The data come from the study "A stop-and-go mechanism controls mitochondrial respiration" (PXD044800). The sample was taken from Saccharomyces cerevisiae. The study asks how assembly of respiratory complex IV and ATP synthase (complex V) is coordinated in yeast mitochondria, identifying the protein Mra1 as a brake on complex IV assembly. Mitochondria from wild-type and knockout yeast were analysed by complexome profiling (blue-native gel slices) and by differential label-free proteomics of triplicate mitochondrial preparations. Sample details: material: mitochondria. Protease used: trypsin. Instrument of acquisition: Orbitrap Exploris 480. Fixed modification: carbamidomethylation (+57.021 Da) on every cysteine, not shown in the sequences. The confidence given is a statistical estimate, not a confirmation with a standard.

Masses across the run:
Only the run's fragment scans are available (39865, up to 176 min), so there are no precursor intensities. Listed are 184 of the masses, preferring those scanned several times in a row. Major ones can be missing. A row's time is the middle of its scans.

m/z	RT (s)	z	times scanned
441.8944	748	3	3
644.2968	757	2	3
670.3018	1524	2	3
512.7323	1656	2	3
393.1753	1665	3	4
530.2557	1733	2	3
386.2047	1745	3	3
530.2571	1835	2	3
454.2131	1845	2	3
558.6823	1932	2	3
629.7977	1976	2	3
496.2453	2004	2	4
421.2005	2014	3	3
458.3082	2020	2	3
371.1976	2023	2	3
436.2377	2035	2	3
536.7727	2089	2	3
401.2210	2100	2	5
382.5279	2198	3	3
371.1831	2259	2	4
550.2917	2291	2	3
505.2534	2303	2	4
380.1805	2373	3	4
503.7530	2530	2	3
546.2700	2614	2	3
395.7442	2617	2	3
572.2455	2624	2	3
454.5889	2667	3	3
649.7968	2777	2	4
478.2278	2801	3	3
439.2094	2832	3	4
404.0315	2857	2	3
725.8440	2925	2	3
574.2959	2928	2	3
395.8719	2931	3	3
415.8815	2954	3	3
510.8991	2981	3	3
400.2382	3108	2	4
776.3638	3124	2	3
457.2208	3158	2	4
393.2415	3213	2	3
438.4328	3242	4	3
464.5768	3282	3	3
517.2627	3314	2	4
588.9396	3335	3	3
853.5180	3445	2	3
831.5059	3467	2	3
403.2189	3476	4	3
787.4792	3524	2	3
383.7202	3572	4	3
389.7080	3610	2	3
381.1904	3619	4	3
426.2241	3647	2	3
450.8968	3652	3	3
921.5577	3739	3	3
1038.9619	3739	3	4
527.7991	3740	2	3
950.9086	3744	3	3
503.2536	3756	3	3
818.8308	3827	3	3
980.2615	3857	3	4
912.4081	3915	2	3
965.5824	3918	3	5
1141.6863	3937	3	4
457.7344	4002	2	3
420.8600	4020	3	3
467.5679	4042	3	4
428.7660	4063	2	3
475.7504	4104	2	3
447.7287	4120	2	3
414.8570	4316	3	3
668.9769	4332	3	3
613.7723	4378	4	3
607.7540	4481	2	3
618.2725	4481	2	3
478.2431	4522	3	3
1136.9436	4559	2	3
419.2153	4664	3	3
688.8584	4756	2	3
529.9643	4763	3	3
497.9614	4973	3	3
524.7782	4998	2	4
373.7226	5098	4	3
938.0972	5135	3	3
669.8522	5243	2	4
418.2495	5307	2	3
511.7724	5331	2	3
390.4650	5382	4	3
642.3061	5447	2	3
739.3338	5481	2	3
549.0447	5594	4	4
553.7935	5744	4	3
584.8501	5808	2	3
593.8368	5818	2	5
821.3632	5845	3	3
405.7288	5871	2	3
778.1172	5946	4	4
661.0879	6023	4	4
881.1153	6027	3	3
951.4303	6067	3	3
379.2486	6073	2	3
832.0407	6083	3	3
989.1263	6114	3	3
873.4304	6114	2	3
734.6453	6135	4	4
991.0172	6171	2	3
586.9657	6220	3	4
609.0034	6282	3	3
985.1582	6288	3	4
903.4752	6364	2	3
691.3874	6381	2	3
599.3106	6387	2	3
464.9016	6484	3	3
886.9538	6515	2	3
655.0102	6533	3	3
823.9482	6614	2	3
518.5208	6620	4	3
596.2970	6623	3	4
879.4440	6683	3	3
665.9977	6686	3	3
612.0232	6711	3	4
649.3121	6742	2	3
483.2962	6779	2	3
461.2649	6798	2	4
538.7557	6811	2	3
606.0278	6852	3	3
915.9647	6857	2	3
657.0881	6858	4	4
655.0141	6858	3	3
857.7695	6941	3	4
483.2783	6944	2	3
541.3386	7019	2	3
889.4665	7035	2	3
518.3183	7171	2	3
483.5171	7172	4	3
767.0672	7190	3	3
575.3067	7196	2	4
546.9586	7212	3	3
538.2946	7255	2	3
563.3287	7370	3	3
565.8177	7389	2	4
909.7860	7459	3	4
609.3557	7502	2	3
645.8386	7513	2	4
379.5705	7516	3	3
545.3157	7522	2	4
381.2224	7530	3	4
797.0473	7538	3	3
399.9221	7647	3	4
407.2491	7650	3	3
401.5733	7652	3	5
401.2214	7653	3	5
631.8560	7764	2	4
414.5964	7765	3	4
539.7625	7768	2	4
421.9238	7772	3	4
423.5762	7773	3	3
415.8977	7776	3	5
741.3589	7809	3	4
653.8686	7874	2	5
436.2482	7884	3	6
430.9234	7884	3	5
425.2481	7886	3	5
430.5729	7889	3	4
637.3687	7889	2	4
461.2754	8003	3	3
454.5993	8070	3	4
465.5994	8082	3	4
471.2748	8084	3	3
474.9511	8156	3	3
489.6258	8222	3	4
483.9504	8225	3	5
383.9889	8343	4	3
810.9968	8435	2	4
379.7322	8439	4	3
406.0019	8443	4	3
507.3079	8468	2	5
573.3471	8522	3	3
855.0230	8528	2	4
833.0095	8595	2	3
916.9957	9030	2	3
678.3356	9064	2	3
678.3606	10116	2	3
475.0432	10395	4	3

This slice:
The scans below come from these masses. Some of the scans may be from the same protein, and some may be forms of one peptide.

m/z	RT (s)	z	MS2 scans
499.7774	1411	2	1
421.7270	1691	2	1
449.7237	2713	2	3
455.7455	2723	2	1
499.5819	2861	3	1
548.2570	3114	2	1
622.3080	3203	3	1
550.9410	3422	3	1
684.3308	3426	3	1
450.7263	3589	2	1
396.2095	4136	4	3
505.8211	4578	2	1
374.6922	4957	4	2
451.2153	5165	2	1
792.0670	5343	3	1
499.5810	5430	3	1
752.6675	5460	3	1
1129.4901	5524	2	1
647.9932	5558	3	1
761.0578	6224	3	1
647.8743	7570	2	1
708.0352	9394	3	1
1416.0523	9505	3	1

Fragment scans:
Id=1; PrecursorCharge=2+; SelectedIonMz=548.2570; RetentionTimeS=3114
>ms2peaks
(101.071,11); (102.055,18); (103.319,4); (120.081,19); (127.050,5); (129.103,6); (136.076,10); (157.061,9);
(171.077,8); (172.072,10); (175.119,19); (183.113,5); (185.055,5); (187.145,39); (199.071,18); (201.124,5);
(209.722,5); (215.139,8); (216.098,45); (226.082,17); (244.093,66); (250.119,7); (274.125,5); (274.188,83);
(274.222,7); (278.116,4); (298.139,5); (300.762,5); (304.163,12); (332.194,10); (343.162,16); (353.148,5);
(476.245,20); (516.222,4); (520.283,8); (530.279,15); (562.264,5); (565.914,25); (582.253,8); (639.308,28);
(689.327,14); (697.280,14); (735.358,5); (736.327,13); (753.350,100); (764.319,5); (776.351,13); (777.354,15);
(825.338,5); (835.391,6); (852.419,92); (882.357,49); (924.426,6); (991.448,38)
First choice: NEVNYSDVR 99%
Source protein: Peroxisomal catalase A (CTA1, P15202)
Interpreted peaks: 753.350 [y(6)] | 852.419 [y(7)] | 274.188 [y(2)] | 244.093 [b(2)] | 216.098 [a(2)] | 639.308 [y(5)] | 476.245 [y(4)] | 175.119 [y(1)] | 102.055 [Imm-E] | 226.082 [b(2)-18] | 343.162 [b(3)] | 736.327 [y(6)-17] | 136.076 [Imm-Y] | 835.391 [y(7)-17]
Another precursor seems to contribute: TLGQDYDER (2+, m/z 548.75): 215.139 [b(2)] | 304.163 [y(2)] | 582.253 [y(4)] | 697.280 [y(5)] | 825.338 [y(6)] | 882.357 [y(7)]

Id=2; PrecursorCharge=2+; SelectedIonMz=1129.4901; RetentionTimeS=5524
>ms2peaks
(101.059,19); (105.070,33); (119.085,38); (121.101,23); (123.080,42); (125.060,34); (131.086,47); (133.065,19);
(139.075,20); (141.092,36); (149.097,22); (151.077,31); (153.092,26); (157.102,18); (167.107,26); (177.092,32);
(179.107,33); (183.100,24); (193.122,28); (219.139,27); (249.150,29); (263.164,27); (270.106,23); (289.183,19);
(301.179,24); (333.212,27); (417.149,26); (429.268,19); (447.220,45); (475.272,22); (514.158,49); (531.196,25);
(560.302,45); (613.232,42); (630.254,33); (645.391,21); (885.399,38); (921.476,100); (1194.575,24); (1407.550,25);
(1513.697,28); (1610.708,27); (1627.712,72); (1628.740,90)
First choice: DGPM(ox)NVNGN(deam)FGSEPTYLANDK isolated at M+1 80%; else DGPM(ox)NVN(deam)GNFGSEPTYLANDK isolated at M+1 10%
Source protein: Peroxisomal catalase A (CTA1, P15202)
Interpreted peaks for the leading candidate: 921.476 [y(8)] | 1627.712 [y(15)] | 514.158 [b(5)-17] | 447.220 [y(4)] | 560.302 [y(5)] | 613.232 [b(6)-17] | 630.254 [b(6)] | 1513.697 [y(14)] | 1610.708 [y(15)-17] | 417.149 [b(4)] | 531.196 [b(5)] | 1194.575 [y(11)] | 270.106 [b(3)]

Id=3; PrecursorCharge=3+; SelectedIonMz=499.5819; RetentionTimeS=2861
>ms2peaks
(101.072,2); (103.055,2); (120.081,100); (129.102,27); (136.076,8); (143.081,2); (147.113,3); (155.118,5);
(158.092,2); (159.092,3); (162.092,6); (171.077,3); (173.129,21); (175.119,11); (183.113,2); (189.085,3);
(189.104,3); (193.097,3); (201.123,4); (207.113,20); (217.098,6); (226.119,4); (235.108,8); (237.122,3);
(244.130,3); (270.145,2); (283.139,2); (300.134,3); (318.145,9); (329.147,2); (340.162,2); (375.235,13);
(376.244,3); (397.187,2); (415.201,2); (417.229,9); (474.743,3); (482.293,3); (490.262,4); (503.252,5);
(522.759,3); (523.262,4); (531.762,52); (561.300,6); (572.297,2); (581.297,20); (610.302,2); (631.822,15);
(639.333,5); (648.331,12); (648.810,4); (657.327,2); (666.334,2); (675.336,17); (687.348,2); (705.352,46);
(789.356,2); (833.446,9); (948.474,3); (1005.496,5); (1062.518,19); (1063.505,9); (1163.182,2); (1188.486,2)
First choice: FSTVGGDKGSADTVR 99%
Source protein: Peroxisomal catalase A (CTA1, P15202)
Interpreted peaks: 120.081 [Imm-F] | 531.762 [y(11)^2] | 705.352 [y(7)] | 173.129 [int. TV-28] | 581.297 [y(12)^2] | 207.113 [a(2)] | 1062.518 [y(11)] | 675.336 [y(14)^2] | 631.822 [y(13)^2] | 375.235 [y(3)] | 648.331 [y(6)] | 175.119 [y(1)] | 417.229 [y(8)^2] | 833.446 [y(8)] | 318.145 [b(3)-18] | 235.108 [b(2)] | 561.300 [y(5)] | 217.098 [b(2)-18] | 503.252 [y(10)^2] | 1005.496 [y(10)] | 201.123 [int. TV] | 490.262 [y(4)] | 523.262 [y(11)-18^2 13C] | 171.077 [int. ST-18] | 189.085 [int. ST] | 474.743 [y(9)^2] | 948.474 [y(9)] | 522.759 [y(11)-18^2] | 244.130 [int. DK] | 237.122 [y(4)-17^2] | 158.092 [y(1)-17] | 687.348 [y(7)-18] | 572.297 [y(12)-18^2] | 183.113 [int. TV-18] | 329.147 [int. VGGD] | 666.334 [y(14)-18^2]

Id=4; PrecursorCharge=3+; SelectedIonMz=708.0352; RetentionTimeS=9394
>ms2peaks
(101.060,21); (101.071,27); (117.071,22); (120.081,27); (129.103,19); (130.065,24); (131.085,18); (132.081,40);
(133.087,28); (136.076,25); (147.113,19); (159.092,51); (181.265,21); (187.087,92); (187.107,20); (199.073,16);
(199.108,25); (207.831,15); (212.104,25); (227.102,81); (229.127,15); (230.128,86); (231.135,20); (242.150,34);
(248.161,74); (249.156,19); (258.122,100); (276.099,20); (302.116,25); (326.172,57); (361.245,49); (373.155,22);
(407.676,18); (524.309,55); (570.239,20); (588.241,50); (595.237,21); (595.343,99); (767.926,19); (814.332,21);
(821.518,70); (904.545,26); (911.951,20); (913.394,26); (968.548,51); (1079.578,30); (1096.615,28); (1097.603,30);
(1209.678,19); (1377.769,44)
First choice: AWDTNPEVLQM(ox)LIAYITK 99%
Source protein: Small ribosomal subunit protein uS10m (RSM10, Q03201)
Interpreted peaks: 258.122 [b(2)] | 595.343 [y(5)] | 230.128 [a(2)] | 227.102 [int. PE] | 248.161 [y(2)] | 821.518 [y(7)] | 326.172 [int. PEV] | 524.309 [y(4)] | 968.548 [y(8)] | 159.092 [Imm-W] | 588.241 [b(5)] | 361.245 [y(3)] | 242.150 [int. LQ] | 1079.578 [y(9)-17] | 1096.615 [y(9)] | 101.071 [Imm-Q] | 913.394 [b(8)] | 904.545 [y(8)-64] | 199.108 [int. PE-28] | 302.116 [int. WD] | 212.104 [int. NP] | 136.076 [Imm-Y] | 373.155 [b(3)] | 814.332 [b(7)] | 231.135 [y(2)-17] | 276.099 [int. QM(ox)] | 570.239 [b(5)-18] | 1209.678 [y(10)] | 129.103 [y(1)-18] | 767.926 [y(13)^2] | 147.113 [y(1)]

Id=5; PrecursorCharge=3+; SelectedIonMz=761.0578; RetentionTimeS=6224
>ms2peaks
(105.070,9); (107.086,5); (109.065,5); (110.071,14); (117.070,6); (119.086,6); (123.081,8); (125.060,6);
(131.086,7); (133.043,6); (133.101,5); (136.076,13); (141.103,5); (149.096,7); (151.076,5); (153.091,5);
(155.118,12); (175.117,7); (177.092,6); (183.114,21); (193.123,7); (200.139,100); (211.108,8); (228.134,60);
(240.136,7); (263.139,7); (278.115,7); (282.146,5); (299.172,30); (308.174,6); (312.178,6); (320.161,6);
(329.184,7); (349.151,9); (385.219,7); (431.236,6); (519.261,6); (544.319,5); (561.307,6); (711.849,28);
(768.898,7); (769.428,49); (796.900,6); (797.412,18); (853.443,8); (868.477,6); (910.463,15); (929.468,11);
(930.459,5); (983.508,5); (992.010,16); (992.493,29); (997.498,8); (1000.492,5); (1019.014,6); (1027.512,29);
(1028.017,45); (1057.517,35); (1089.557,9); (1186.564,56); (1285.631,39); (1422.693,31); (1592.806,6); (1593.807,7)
First choice: NLAYNIGIHVEGACPQIQQR 99%
Source protein: Peroxisomal catalase A (CTA1, P15202)
Interpreted peaks: 200.139 [a(2)] | 228.134 [b(2)] | 1186.564 [y(10)] | 769.428 [y(6)] | 1028.017 [y(18)^2 13C] | 1285.631 [y(11)] | 1057.517 [y(9)] | 1422.693 [y(12)] | 299.172 [b(3)] | 1027.512 [y(18)^2] | 711.849 [y(12)^2] | 910.463 [y(16)^2] | 110.071 [Imm-H] | 136.076 [Imm-Y] | 929.468 [y(7)] | 349.151 [int. AYN] | 211.108 [b(2)-17] | 853.443 [y(15)^2] | 278.115 [int. YN] | 1593.807 [y(14) 13C] | 385.219 [y(6)^2] | 175.117 [y(1)] | 796.900 [y(14)^2] | 1592.806 [y(14)] | 133.043 [Imm-C(cam)] | 431.236 [y(3)] | 1019.014 [y(18)-17^2] | 308.174 [int. GIH] | 544.319 [y(4)] | 282.146 [b(3)-17] | 1000.492 [y(8)]

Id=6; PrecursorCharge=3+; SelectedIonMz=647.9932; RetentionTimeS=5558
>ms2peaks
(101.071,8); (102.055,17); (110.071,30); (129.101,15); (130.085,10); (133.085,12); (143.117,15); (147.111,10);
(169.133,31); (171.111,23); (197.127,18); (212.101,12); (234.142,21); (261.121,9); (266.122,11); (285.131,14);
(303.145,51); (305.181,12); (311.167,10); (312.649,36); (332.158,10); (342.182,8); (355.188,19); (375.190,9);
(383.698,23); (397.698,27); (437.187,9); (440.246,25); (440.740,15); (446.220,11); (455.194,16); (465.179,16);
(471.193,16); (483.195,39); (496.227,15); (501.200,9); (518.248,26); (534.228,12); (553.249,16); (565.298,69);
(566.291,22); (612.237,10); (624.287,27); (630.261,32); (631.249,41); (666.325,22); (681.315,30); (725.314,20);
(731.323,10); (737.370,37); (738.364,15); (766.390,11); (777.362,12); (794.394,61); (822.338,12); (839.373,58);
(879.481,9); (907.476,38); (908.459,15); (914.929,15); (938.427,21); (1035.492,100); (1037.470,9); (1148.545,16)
First choice: LGPNFHQIPVNCPYASK 99%
Source protein: Peroxisomal catalase A (CTA1, P15202)
Interpreted peaks: 1035.492 [y(9)] | 565.298 [y(5)] | 794.394 [b(7)] | 839.373 [y(7)] | 907.476 [b(8)] | 737.370 [int. PNFHQI] | 169.133 [int. PV-28] | 110.071 [Imm-H] | 624.287 [int. PNFHQ] | 397.698 [b(7)^2] | 518.248 [y(9)^2] | 171.111 [b(2)] | 666.325 [b(6)] | 938.427 [y(8)] | 234.142 [y(2)] | 725.314 [y(6)] | 197.127 [int. PV] | 143.117 [a(2)] | 914.929 [y(16)^2] | 129.101 [y(1)-18] | 496.227 [int. PNFH] | 285.131 [int. FH] | 212.101 [int. PN] | 777.362 [b(7)-17] | 305.181 [y(3)] | 822.338 [y(7)-17] | 766.390 [a(7)] | 266.122 [int. HQ] | 332.158 [int. PYA] | 130.085 [y(1)-17] | 311.167 [int. PVN] | 147.111 [y(1)] | 879.481 [a(8)] | 261.121 [int. PY] | 101.071 [Imm-Q]

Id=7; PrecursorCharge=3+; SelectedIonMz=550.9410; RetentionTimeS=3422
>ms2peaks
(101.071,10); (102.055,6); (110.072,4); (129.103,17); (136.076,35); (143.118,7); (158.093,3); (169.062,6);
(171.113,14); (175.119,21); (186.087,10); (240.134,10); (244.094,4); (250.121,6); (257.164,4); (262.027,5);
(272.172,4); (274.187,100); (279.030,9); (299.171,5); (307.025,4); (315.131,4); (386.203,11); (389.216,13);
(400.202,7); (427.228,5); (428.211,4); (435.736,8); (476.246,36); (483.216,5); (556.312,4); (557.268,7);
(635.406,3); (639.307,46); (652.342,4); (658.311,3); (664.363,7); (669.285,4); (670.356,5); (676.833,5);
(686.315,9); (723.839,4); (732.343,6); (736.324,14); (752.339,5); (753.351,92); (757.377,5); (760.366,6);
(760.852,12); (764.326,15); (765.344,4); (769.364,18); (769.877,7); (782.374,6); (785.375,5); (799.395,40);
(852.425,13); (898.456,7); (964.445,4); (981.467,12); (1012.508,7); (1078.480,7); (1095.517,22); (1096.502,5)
Against scan 1, this peptide measures about 555.30 Da heavier. Recurring here: that scan's y(1), y(2), y(4), y(5), y(6) and y(7). Shifted by that mass: scan 1's b(2) to 799.395 (b(7) here), b(3) to 898.456 (b(8) here).
First choice: LGQEKNEVNYSDVR 99%
Source protein: Peroxisomal catalase A (CTA1, P15202)
Interpreted peaks: 274.187 [y(2)] | 753.351 [y(6)] | 639.307 [y(5)] | 799.395 [b(7)] | 476.246 [y(4)] | 136.076 [Imm-Y] | 1095.517 [y(9)] | 175.119 [y(1)] | 769.364 [y(13)^2] | 171.113 [b(2)] | 736.324 [y(6)-17] | 852.425 [y(7)] | 389.216 [y(3)] | 981.467 [y(8)] | 760.852 [y(13)-17^2] | 386.203 [int. QEK] | 186.087 [int. GQ] | 101.071 [Imm-Q] | 1012.508 [b(9)] | 143.118 [a(2)] | 898.456 [b(8)] | 400.202 [b(7)^2] | 1078.480 [y(9)-17] | 732.343 [y(12)-17^2] | 102.055 [Imm-E] | 782.374 [b(7)-17] | 760.366 [y(13)-18^2] | 670.356 [b(6)] | 299.171 [b(3)] | 676.833 [y(11)^2] | 652.342 [b(6)-18] | 244.094 [int. NE] | 428.211 [b(4)] | 556.312 [b(5)] | 257.164 [y(2)-17] | 315.131 [int. GQE] | 964.445 [y(8)-17] | 158.093 [y(1)-17]

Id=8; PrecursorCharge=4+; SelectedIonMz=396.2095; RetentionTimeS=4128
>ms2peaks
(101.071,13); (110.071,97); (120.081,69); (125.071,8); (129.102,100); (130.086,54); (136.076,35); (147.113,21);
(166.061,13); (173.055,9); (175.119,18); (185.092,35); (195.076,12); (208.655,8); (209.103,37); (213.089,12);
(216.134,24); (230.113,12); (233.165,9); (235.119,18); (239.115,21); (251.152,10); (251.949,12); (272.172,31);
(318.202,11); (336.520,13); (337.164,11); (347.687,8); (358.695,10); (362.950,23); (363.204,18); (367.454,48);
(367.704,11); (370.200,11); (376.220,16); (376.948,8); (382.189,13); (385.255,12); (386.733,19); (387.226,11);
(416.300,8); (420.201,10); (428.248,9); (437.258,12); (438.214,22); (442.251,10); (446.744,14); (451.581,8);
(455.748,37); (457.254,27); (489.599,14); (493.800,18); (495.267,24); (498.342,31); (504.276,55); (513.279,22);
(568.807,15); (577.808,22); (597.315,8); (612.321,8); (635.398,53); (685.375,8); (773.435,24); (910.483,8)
First choice: DPSKFPHFIHTQK 99%
Source protein: Peroxisomal catalase A (CTA1, P15202)
Interpreted peaks: 129.102 [y(1)-18] | 110.071 [Imm-H] | 120.081 [Imm-F] | 504.276 [y(8)^2] | 130.086 [y(1)-17] | 367.454 [y(12)^4] | 455.748 [y(7)^2] | 185.092 [a(2)] | 457.254 [y(11)^3] | 216.134 [int. SK] | 495.267 [y(4)-18] | 773.435 [y(6)] | 513.279 [y(4)] | 577.808 [y(9)^2] | 147.113 [y(1)] | 239.115 [int. HT] | 363.204 [int. SKF] | 235.119 [int. PH] | 376.220 [y(3)] | 568.807 [y(9)-18^2] | 489.599 [y(12)^3] | 446.744 [y(7)-18^2] | 101.071 [Imm-Q] | 382.189 [int. FPH] | 336.520 [y(8)^3] | 230.113 [int. TQ] | 195.076 [b(2)-18] | 213.089 [b(2)] | 367.704 [y(12)^4 13C] | 387.226 [y(6)^2] | 251.152 [int. IH] | 428.248 [y(10)^3] | 910.483 [y(7)] | 685.375 [y(11)^2]

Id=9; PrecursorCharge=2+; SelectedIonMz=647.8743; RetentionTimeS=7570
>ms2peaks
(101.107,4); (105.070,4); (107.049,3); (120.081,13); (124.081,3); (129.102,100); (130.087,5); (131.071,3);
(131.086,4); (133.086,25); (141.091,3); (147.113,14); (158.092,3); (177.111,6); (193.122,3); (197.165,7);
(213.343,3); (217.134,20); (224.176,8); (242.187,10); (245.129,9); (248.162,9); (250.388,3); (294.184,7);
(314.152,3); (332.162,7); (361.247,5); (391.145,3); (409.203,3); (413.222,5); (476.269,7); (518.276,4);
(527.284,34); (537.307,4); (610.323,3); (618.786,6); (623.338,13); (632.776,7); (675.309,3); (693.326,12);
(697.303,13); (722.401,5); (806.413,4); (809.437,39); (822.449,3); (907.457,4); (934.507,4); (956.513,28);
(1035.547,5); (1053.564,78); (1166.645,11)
First choice: KLPFSVFDLTK 99%
Source protein: Peroxisomal catalase A (CTA1, P15202)
Interpreted peaks: 129.102 [y(1)-18] | 1053.564 [y(9)] | 809.437 [y(7)] | 527.284 [y(9)^2] | 956.513 [y(8)] | 217.134 [int. PF-28] | 147.113 [y(1)] | 623.338 [y(5)] | 120.081 [Imm-F] | 693.326 [int. PFSVFD] | 1166.645 [y(10)] | 242.187 [b(2)] | 245.129 [int. PF] | 248.162 [y(2)] | 224.176 [b(2)-18] | 332.162 [int. PFS] | 476.269 [y(4)] | 1035.547 [y(9)-18] | 361.247 [y(3)] | 130.087 [y(1)-17] | 722.401 [y(6)] | 934.507 [b(8)] | 518.276 [y(9)-18^2] | 101.107 [a(1)] | 314.152 [int. PFS-18]

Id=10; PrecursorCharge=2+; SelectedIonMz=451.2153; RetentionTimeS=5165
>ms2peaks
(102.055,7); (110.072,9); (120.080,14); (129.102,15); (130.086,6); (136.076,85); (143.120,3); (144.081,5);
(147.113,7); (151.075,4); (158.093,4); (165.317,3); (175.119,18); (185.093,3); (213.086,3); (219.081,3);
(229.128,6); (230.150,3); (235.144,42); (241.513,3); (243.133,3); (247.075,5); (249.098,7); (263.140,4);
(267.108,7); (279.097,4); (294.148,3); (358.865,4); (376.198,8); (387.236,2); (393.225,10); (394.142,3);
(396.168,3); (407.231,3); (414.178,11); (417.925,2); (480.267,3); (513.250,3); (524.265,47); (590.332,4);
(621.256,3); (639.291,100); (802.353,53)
First choice: VYDMFAR 99%
Source protein: Peroxisomal catalase A (CTA1, P15202)
Interpreted peaks: 639.291 [y(5)] | 136.076 [Imm-Y] | 802.353 [y(6)] | 524.265 [y(4)] | 235.144 [a(2)] | 175.119 [y(1)] | 120.080 [Imm-F] | 393.225 [y(3)] | 376.198 [y(3)-17] | 229.128 [y(2)-17] | 247.075 [int. DM] | 158.093 [y(1)-17] | 279.097 [int. YD] | 263.140 [b(2)] | 394.142 [int. DMF] | 219.081 [int. DM-28]

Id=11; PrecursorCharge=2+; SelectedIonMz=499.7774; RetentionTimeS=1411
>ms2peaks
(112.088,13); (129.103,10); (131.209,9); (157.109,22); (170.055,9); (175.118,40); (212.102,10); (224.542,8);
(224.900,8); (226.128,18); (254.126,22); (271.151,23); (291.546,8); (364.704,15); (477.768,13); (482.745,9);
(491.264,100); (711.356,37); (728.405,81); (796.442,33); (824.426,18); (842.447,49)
First choice: RNPQTNLR 95%
Source protein: Peroxisomal catalase A (CTA1, P15202)
Interpreted peaks: 491.264 [p-17^2] | 728.405 [y(6)] | 842.447 [y(7)] | 175.118 [y(1)] | 711.356 [b(6)] | 796.442 [a(7)] | 271.151 [b(2)] | 254.126 [b(2)-17] | 157.109 [y(1)-18] | 824.426 [b(7)] | 364.704 [y(6)^2] | 112.088 [Imm-R-17] | 212.102 [int. NP]

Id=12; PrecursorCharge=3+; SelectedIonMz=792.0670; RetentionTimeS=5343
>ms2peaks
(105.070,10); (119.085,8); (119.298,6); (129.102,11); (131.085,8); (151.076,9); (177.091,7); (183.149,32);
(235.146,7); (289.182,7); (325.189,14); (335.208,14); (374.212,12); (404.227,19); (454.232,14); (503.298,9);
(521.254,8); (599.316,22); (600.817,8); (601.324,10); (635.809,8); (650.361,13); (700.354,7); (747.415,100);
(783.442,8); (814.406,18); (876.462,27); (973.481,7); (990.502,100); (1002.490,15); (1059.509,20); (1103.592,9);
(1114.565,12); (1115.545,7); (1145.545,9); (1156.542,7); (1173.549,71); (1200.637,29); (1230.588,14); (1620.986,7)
First choice: EDRVVTNSTGNPINEPFVTQR isolated at M+1 99%
Source protein: Peroxisomal catalase A (CTA1, P15202)
Interpreted peaks: 747.415 [y(6)] | 990.502 [y(8)] | 1173.549 [b(11)] | 1200.637 [y(10)] | 876.462 [y(7)] | 599.316 [b(5)] | 1059.509 [b(10)] | 404.227 [y(3)] | 814.406 [b(7)] | 1002.490 [b(9)] | 325.189 [int. NPI] | 454.232 [int. PINE] | 650.361 [y(5)] | 374.212 [y(6)^2] | 1103.592 [y(9)] | 503.298 [y(4)] | 521.254 [b(10)-18^2] | 600.817 [y(10)^2] | 635.809 [b(12)^2] | 700.354 [b(6)] | 1156.542 [b(11)-17] | 973.481 [y(8)-17]

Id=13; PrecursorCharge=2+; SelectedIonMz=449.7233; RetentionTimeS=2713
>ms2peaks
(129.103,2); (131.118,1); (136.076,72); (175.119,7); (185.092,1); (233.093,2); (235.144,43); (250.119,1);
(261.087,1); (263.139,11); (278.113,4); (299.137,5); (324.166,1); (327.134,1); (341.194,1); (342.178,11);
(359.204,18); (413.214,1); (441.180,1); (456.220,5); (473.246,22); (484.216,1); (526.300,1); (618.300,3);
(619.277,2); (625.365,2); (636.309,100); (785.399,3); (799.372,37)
First choice: VYYNPSR 99%
Source protein: Uncharacterized mitochondrial membrane protein FMP10 (FMP10, P40098)
Interpreted peaks: 636.309 [y(5)] | 136.076 [Imm-Y] | 235.144 [a(2)] | 799.372 [y(6)] | 473.246 [y(4)] | 359.204 [y(3)] | 342.178 [y(3)-17] | 263.139 [b(2)] | 175.119 [y(1)] | 456.220 [y(4)-17] | 299.137 [int. NPS] | 278.113 [int. YN] | 618.300 [y(5)-18] | 250.119 [int. YN-28] | 327.134 [int. YY] | 341.194 [y(3)-18] | 441.180 [int. YYN] | 185.092 [int. PS]

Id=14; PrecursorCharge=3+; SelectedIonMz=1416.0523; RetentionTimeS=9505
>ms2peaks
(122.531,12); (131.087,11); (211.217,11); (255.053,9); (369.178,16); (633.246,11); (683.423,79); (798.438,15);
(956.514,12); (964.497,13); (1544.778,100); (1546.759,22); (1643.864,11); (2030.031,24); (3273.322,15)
First choice: IVLNENPLNFFAQVEQAAFAPSTTVPYQEASADPVLQAR 60%
Source protein: Peroxisomal catalase A (CTA1, P15202), if the peptide is right
Interpreted peaks: 1544.778 [y(14)] | 683.423 [y(6)] | 2030.031 [y(19)] | 1546.759 [y(29)^2] | 798.438 [y(7)] | 956.514 [y(9)] | 1643.864 [y(15)]

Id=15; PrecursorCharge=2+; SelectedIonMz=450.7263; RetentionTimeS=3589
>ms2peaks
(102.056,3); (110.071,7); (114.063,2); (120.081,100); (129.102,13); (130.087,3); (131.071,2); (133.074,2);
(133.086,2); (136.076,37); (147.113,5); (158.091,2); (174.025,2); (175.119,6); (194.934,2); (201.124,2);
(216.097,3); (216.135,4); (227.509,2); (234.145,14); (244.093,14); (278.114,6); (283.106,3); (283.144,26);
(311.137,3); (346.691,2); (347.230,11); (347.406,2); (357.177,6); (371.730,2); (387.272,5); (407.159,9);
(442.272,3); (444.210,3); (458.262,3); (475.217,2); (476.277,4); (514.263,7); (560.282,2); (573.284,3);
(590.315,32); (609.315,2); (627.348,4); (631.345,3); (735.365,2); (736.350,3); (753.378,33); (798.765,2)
First choice: FYNELSK 99%
Source protein: Protein MRG3-like (YKL133C, P36066)
Interpreted peaks: 120.081 [Imm-F] | 136.076 [Imm-Y] | 753.378 [y(6)] | 590.315 [y(5)] | 283.144 [a(2)] | 234.145 [y(2)] | 244.093 [int. NE] | 129.102 [y(1)-18] | 347.230 [y(3)] | 407.159 [int. YNE] | 278.114 [int. YN] | 357.177 [int. NEL] | 147.113 [y(1)] | 216.135 [y(2)-18] | 476.277 [y(4)] | 130.087 [y(1)-17] | 102.056 [Imm-E] | 573.284 [y(5)-17] | 458.262 [y(4)-18] | 736.350 [y(6)-17] | 444.210 [int. NELS] | 311.137 [b(2)] | 216.097 [int. NE-28] | 735.365 [y(6)-18] | 201.124 [int. LS]

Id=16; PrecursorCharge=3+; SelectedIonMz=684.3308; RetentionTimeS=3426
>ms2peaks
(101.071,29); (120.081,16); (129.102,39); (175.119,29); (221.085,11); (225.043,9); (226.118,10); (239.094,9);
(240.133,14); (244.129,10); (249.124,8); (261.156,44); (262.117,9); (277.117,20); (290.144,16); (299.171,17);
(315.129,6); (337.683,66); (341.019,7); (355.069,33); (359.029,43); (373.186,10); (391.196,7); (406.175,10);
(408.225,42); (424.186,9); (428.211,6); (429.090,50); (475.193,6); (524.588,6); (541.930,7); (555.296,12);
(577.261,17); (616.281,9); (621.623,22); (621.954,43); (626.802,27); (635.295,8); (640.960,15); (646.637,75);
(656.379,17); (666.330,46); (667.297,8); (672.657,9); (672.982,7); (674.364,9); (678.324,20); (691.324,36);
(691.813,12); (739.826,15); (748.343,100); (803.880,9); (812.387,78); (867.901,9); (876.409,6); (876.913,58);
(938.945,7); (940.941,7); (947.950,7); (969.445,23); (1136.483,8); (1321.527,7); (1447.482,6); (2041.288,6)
Compared with scan 7, the neutral mass is about 400.17 Da heavier. Shared peaks include scan 7's b(3), b(4) and y(1). Shifted by that mass, divided by the ion's charge: scan 7's y(2) to 674.364 (y(5) here), y(4) to 876.409 (y(7) here), y(11)^2 to 876.913 (y(14)^2 here), y(13)^2 to 969.445 (y(16)^2 here).
First choice: LGQEKNEVNYSDVREDR 99%
Source protein: Peroxisomal catalase A (CTA1, P15202)
Interpreted peaks: 748.343 [y(12)^2] | 812.387 [y(13)^2] | 646.637 [y(16)^3] | 337.683 [y(5)^2] | 876.913 [y(14)^2] | 691.324 [y(11)^2] | 175.119 [y(1)] | 101.071 [Imm-Q] | 626.802 [y(10)^2] | 969.445 [y(16)^2] | 678.324 [p-18^3] | 299.171 [b(3)] | 577.261 [y(9)^2] | 290.144 [y(2)] | 739.826 [y(12)-17^2] | 803.880 [y(13)-17^2] | 867.901 [y(14)-18^2] | 674.364 [y(5)] | 1136.483 [y(9)-17] | 391.196 [b(7)-18^2] | 938.945 [b(16)^2] | 940.941 [y(15)^2] | 315.129 [int. GQE] | 428.211 [b(4)] | 876.409 [y(7)]

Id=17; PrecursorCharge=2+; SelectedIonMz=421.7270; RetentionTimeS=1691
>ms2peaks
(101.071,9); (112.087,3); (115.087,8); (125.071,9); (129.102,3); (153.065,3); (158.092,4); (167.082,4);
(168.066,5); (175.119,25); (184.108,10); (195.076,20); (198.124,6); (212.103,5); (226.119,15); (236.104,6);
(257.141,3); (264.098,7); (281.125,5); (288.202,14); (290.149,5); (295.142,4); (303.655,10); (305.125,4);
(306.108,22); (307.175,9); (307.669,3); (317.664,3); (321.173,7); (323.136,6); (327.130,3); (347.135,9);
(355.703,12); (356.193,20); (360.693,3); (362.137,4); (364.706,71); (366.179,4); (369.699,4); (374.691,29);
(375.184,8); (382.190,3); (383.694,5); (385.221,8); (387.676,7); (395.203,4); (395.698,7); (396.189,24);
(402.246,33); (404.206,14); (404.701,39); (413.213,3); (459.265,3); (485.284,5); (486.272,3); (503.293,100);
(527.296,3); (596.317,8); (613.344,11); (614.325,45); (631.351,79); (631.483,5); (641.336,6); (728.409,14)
Against scan 11, the neutral mass is about 156.10 Da lighter. The peaks in common include that scan's y(1), y(6) and y(6)^2.
First choice: NPQTNLR 99%
Source protein: Peroxisomal catalase A (CTA1, P15202)
Interpreted peaks: 503.293 [y(4)] | 631.351 [y(5)] | 364.706 [y(6)^2] | 614.325 [y(5)-17] | 402.246 [y(3)] | 175.119 [y(1)] | 195.076 [b(2)-17] | 356.193 [y(6)-17^2] | 226.119 [int. PQ] | 288.202 [y(2)] | 728.409 [y(6)] | 355.703 [y(6)-18^2] | 613.344 [y(5)-18] | 184.108 [a(2)] | 307.175 [y(5)-18^2] | 101.071 [Imm-Q] | 385.221 [y(3)-17] | 323.136 [b(3)-17] | 198.124 [int. PQ-28] | 212.103 [b(2)] | 485.284 [y(4)-18] | 158.092 [y(1)-17] | 413.213 [p-17^2] | 486.272 [y(4)-17] | 307.669 [y(5)-17^2] | 112.087 [Imm-R-17]

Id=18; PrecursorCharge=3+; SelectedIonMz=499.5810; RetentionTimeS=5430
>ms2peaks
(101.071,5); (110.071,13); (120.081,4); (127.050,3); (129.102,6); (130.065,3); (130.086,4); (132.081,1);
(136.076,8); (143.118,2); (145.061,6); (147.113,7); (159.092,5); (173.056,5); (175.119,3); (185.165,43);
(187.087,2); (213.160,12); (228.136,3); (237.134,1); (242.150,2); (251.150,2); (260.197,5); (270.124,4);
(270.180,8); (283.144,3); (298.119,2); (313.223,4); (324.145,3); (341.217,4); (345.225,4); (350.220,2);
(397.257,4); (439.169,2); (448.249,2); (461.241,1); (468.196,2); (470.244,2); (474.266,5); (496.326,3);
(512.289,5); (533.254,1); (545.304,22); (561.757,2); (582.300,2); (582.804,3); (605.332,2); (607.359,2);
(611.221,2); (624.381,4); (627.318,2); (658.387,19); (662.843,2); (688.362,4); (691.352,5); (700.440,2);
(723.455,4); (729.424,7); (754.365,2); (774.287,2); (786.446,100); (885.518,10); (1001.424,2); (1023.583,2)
First choice: N(deam)GDWHYVQVHIK 99%
Source protein: Peroxisomal catalase A (CTA1, P15202)
Interpreted peaks: 110.071 [Imm-H] | 136.076 [Imm-Y] | 147.113 [y(1)] | 129.102 [y(1)-18] | 145.061 [a(2)] | 691.352 [y(11)^2] | 173.056 [b(2)] | 512.289 [y(8)^2] | 260.197 [y(2)] | 159.092 [Imm-W] | 101.071 [Imm-Q] | 397.257 [y(3)] | 130.086 [y(1)-17] | 624.381 [y(5)] | 723.455 [y(6)] | 496.326 [y(4)] | 662.843 [y(10)^2] | 607.359 [y(5)-17] | 605.332 [y(9)^2] | 611.221 [b(5)] | 774.287 [b(6)] | 350.220 [int. VHI] | 1001.424 [b(8)] | 1023.583 [y(8)] | 461.241 [y(11)^3]

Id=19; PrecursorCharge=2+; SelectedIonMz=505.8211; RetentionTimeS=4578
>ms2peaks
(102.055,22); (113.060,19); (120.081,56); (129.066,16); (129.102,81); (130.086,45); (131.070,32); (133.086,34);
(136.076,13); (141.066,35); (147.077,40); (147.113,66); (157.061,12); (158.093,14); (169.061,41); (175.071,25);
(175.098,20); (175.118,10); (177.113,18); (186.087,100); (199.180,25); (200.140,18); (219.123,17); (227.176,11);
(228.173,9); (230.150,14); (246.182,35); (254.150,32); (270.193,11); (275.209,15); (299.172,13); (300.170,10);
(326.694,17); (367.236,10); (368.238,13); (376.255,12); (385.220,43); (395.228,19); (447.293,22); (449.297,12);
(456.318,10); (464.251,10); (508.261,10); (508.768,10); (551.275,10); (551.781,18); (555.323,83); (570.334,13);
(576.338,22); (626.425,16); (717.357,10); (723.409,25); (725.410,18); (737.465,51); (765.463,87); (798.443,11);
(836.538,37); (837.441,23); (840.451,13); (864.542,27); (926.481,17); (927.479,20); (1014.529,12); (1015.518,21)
First choice: RLN(deam)GLPIVK 90%
Source protein: Uncharacterized mitochondrial membrane protein FMP10 (FMP10, P40098)
Interpreted peaks: 765.463 [b(7)] | 555.323 [b(5)] | 129.102 [y(1)-18] | 147.113 [y(1)] | 737.465 [a(7)] | 130.086 [y(1)-17] | 385.220 [b(3)] | 246.182 [y(2)] | 326.694 [b(6)^2] | 626.425 [y(6)] | 270.193 [b(2)] | 456.318 [y(4)] | 228.173 [y(2)-18]

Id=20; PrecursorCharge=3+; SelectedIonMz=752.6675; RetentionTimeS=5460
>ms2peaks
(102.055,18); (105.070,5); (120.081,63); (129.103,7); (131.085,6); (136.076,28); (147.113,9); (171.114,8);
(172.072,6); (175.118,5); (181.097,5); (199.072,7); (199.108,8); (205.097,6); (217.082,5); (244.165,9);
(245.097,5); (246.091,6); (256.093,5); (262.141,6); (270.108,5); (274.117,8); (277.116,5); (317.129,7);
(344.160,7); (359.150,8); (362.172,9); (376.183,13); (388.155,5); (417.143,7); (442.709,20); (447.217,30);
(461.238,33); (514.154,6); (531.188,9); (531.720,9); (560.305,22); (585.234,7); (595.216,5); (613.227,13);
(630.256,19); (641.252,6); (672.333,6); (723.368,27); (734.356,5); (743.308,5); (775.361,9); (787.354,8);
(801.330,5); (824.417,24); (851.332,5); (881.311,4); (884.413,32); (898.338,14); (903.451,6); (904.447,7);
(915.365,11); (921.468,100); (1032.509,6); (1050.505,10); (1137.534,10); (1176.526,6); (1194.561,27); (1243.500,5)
First choice: DGPM(ox)NVNGNFGSEPTYLANDK 99%
Source protein: Peroxisomal catalase A (CTA1, P15202)
Interpreted peaks: 921.468 [y(8)] | 120.081 [Imm-F] | 461.238 [y(8)^2] | 447.217 [y(4)] | 136.076 [Imm-Y] | 1194.561 [y(11)] | 723.368 [y(6)] | 824.417 [y(7)] | 560.305 [y(5)] | 630.256 [b(6)] | 102.055 [Imm-E] | 898.338 [b(9)-17] | 376.183 [y(3)] | 613.227 [b(6)-17] | 915.365 [b(9)] | 1050.505 [y(9)] | 1137.534 [y(10)] | 531.188 [b(5)] | 362.172 [int. PTY] | 147.113 [y(1)] | 171.114 [int. PT-28] | 199.108 [int. PT] | 344.160 [int. PTY-18] | 417.143 [b(4)] | 904.447 [y(8)-17] | 129.103 [y(1)-18] | 199.072 [int. SE-18] | 1032.509 [y(9)-18] | 514.154 [b(5)-17] | 903.451 [y(8)-18] | 172.072 [int. NG] | 205.097 [int. FG] | 262.141 [y(2)] | 217.082 [int. SE] | 801.330 [b(8)] | 181.097 [int. PT-18] | 270.108 [b(3)] | 245.097 [int. PM(ox)]
Another precursor seems to contribute: NMAEEFEYDDEPDEQGNPK (3+, m/z 752.97): 244.165 [y(2)] | 246.091 [b(2)] | 317.129 [b(3)] | 672.333 [y(6)] | 787.354 [y(7)] | 884.413 [y(8)] | 1243.500 [y(11)]

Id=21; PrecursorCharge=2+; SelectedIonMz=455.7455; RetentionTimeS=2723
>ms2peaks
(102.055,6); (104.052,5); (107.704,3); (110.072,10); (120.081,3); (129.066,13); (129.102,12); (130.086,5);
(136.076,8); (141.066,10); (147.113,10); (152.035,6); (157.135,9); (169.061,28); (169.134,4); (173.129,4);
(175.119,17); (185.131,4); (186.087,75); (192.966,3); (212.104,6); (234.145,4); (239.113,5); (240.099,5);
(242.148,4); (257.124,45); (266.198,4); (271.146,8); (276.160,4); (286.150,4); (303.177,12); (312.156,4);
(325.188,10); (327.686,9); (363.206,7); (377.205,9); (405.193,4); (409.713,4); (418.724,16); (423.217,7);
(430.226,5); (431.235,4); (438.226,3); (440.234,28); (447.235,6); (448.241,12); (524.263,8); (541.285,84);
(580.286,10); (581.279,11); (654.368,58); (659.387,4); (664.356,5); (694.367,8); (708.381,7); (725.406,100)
First choice: GQAITHQR 99%
Source protein: Altered inheritance of mitochondria protein 39, mitochondrial (AIM39, Q08223)
Interpreted peaks: 725.406 [y(6)] | 541.285 [y(4)] | 186.087 [b(2)] | 654.368 [y(5)] | 257.124 [b(3)] | 169.061 [b(2)-17] | 440.234 [y(3)] | 175.119 [y(1)] | 418.724 [y(7)-17^2] | 303.177 [y(2)] | 110.072 [Imm-H] | 327.686 [y(5)^2] | 524.263 [y(4)-17] | 271.146 [y(4)^2] | 363.206 [y(6)^2] | 708.381 [y(6)-17] | 447.235 [p-17^2] | 240.099 [b(3)-17] | 239.113 [b(3)-18] | 286.150 [y(2)-17]

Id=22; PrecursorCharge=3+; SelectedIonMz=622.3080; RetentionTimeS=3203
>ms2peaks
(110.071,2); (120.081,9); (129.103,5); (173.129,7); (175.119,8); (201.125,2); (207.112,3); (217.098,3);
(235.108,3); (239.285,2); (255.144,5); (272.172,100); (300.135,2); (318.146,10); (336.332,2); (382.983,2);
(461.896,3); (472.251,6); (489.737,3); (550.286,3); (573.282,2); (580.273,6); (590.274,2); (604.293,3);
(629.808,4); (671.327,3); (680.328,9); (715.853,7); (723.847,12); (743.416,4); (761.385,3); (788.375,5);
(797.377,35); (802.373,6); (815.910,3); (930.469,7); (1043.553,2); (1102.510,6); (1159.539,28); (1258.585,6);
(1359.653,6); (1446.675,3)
Relative to scan 3, this peptide measures about 368.18 Da heavier. Recurring here: scan 3's b(2) and y(1). Shifted by that mass, divided by the ion's charge: scan 3's y(3) to 743.416 (y(6) here), y(11)^2 to 715.853 (y(14)^2 here), y(13)^2 to 815.910 (y(16)^2 here).
First choice: FSTVGGDKGSADTVRDPR 90%
Source protein: Peroxisomal catalase A (CTA1, P15202)
Interpreted peaks: 272.172 [y(2)] | 797.377 [b(16)^2] | 318.146 [b(3)-18] | 120.081 [Imm-F] | 175.119 [y(1)] | 715.853 [y(14)^2] | 173.129 [int. TV-28] | 472.251 [int. DTVR] | 788.375 [b(16)-18^2] | 255.144 [y(2)-17] | 743.416 [y(6)] | 207.112 [a(2)] | 217.098 [b(2)-18] | 815.910 [y(16)^2] | 235.108 [b(2)] | 201.125 [int. TV]

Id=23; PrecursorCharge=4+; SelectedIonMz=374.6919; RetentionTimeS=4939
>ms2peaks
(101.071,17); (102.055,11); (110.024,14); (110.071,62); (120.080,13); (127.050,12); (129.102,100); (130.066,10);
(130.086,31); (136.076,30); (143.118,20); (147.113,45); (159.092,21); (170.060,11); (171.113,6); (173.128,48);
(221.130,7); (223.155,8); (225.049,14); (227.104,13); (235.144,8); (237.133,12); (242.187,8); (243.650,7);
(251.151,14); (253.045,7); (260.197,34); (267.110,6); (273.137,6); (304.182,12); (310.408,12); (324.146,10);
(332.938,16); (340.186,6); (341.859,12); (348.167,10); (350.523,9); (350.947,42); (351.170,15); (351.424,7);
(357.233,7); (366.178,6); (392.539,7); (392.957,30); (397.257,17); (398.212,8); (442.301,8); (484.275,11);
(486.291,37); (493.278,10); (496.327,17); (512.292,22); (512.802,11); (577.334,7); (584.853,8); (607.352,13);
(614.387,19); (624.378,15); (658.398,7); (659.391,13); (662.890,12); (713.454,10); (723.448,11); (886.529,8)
Compared with scan 18, the neutral mass is about 0.98 Da lighter. The peaks in common include scan 18's y(1), y(2), y(3), y(4), y(5), y(6) and y(8)^2.
First choice: NGDWHYVQVHIK 99%
Source protein: Peroxisomal catalase A (CTA1, P15202)
Interpreted peaks: 129.102 [y(1)-18] | 110.071 [Imm-H] | 147.113 [y(1)] | 260.197 [y(2)] | 130.086 [y(1)-17] | 136.076 [Imm-Y] | 512.292 [y(8)^2] | 159.092 [Imm-W] | 397.257 [y(3)] | 101.071 [Imm-Q] | 496.327 [y(4)] | 624.378 [y(5)] | 607.352 [y(5)-17] | 341.859 [y(8)^3] | 304.182 [y(5)-17^2] | 723.448 [y(6)] | 886.529 [y(7)] | 242.187 [y(2)-18]

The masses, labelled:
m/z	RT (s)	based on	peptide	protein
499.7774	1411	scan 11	RNPQTNLR	CTA1
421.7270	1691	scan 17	NPQTNLR	CTA1
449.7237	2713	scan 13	VYYNPSR	FMP10
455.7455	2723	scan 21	GQAITHQR	AIM39
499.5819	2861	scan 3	FSTVGGDKGSADTVR	CTA1
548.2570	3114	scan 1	NEVNYSDVR	CTA1
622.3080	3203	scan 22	FSTVGGDKGSADTVRDPR	CTA1
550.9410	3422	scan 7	LGQEKNEVNYSDVR	CTA1
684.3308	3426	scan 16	LGQEKNEVNYSDVREDR	CTA1
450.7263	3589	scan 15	FYNELSK	YKL133C
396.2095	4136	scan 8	DPSKFPHFIHTQK	CTA1
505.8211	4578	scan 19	RLN(deam)GLPIVK	FMP10
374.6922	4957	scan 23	NGDWHYVQVHIK	CTA1
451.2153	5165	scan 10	VYDMFAR	CTA1
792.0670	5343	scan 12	EDRVVTNSTGNPINEPFVTQR isolated at M+1	CTA1
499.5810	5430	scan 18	N(deam)GDWHYVQVHIK	CTA1
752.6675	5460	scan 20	DGPM(ox)NVNGNFGSEPTYLANDK	CTA1
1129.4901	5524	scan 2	DGPM(ox)NVNGN(deam)FGSEPTYLANDK isolated at M+1 (uncertain)	CTA1
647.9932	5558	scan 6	LGPNFHQIPVNCPYASK	CTA1
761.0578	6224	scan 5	NLAYNIGIHVEGACPQIQQR	CTA1
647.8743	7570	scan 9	KLPFSVFDLTK	CTA1
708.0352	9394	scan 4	AWDTNPEVLQM(ox)LIAYITK	RSM10
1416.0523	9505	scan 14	IVLNENPLNFFAQVEQAAFAPSTTVPYQEASADPVLQAR (uncertain)	CTA1, if the peptide is right

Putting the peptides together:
- Scans 1, 2, 3, 5, 6, 7, 8, 9, 10, 11, 12, 16, 17, 18, 20, 22 and 23: 15 peptides of Peroxisomal catalase A (CTA1, P15202). These scans cover residues 4-38, 108-125, 152-172, 223-234, 288-298, 363-379, 387-407 and 462-488 of its 515 residues. Scan 14 may belong here too.
- Scans 13 and 19: 2 peptides of Uncharacterized mitochondrial membrane protein FMP10 (FMP10, P40098). These scans cover residues 80-88 and 124-130 of its 244 residues.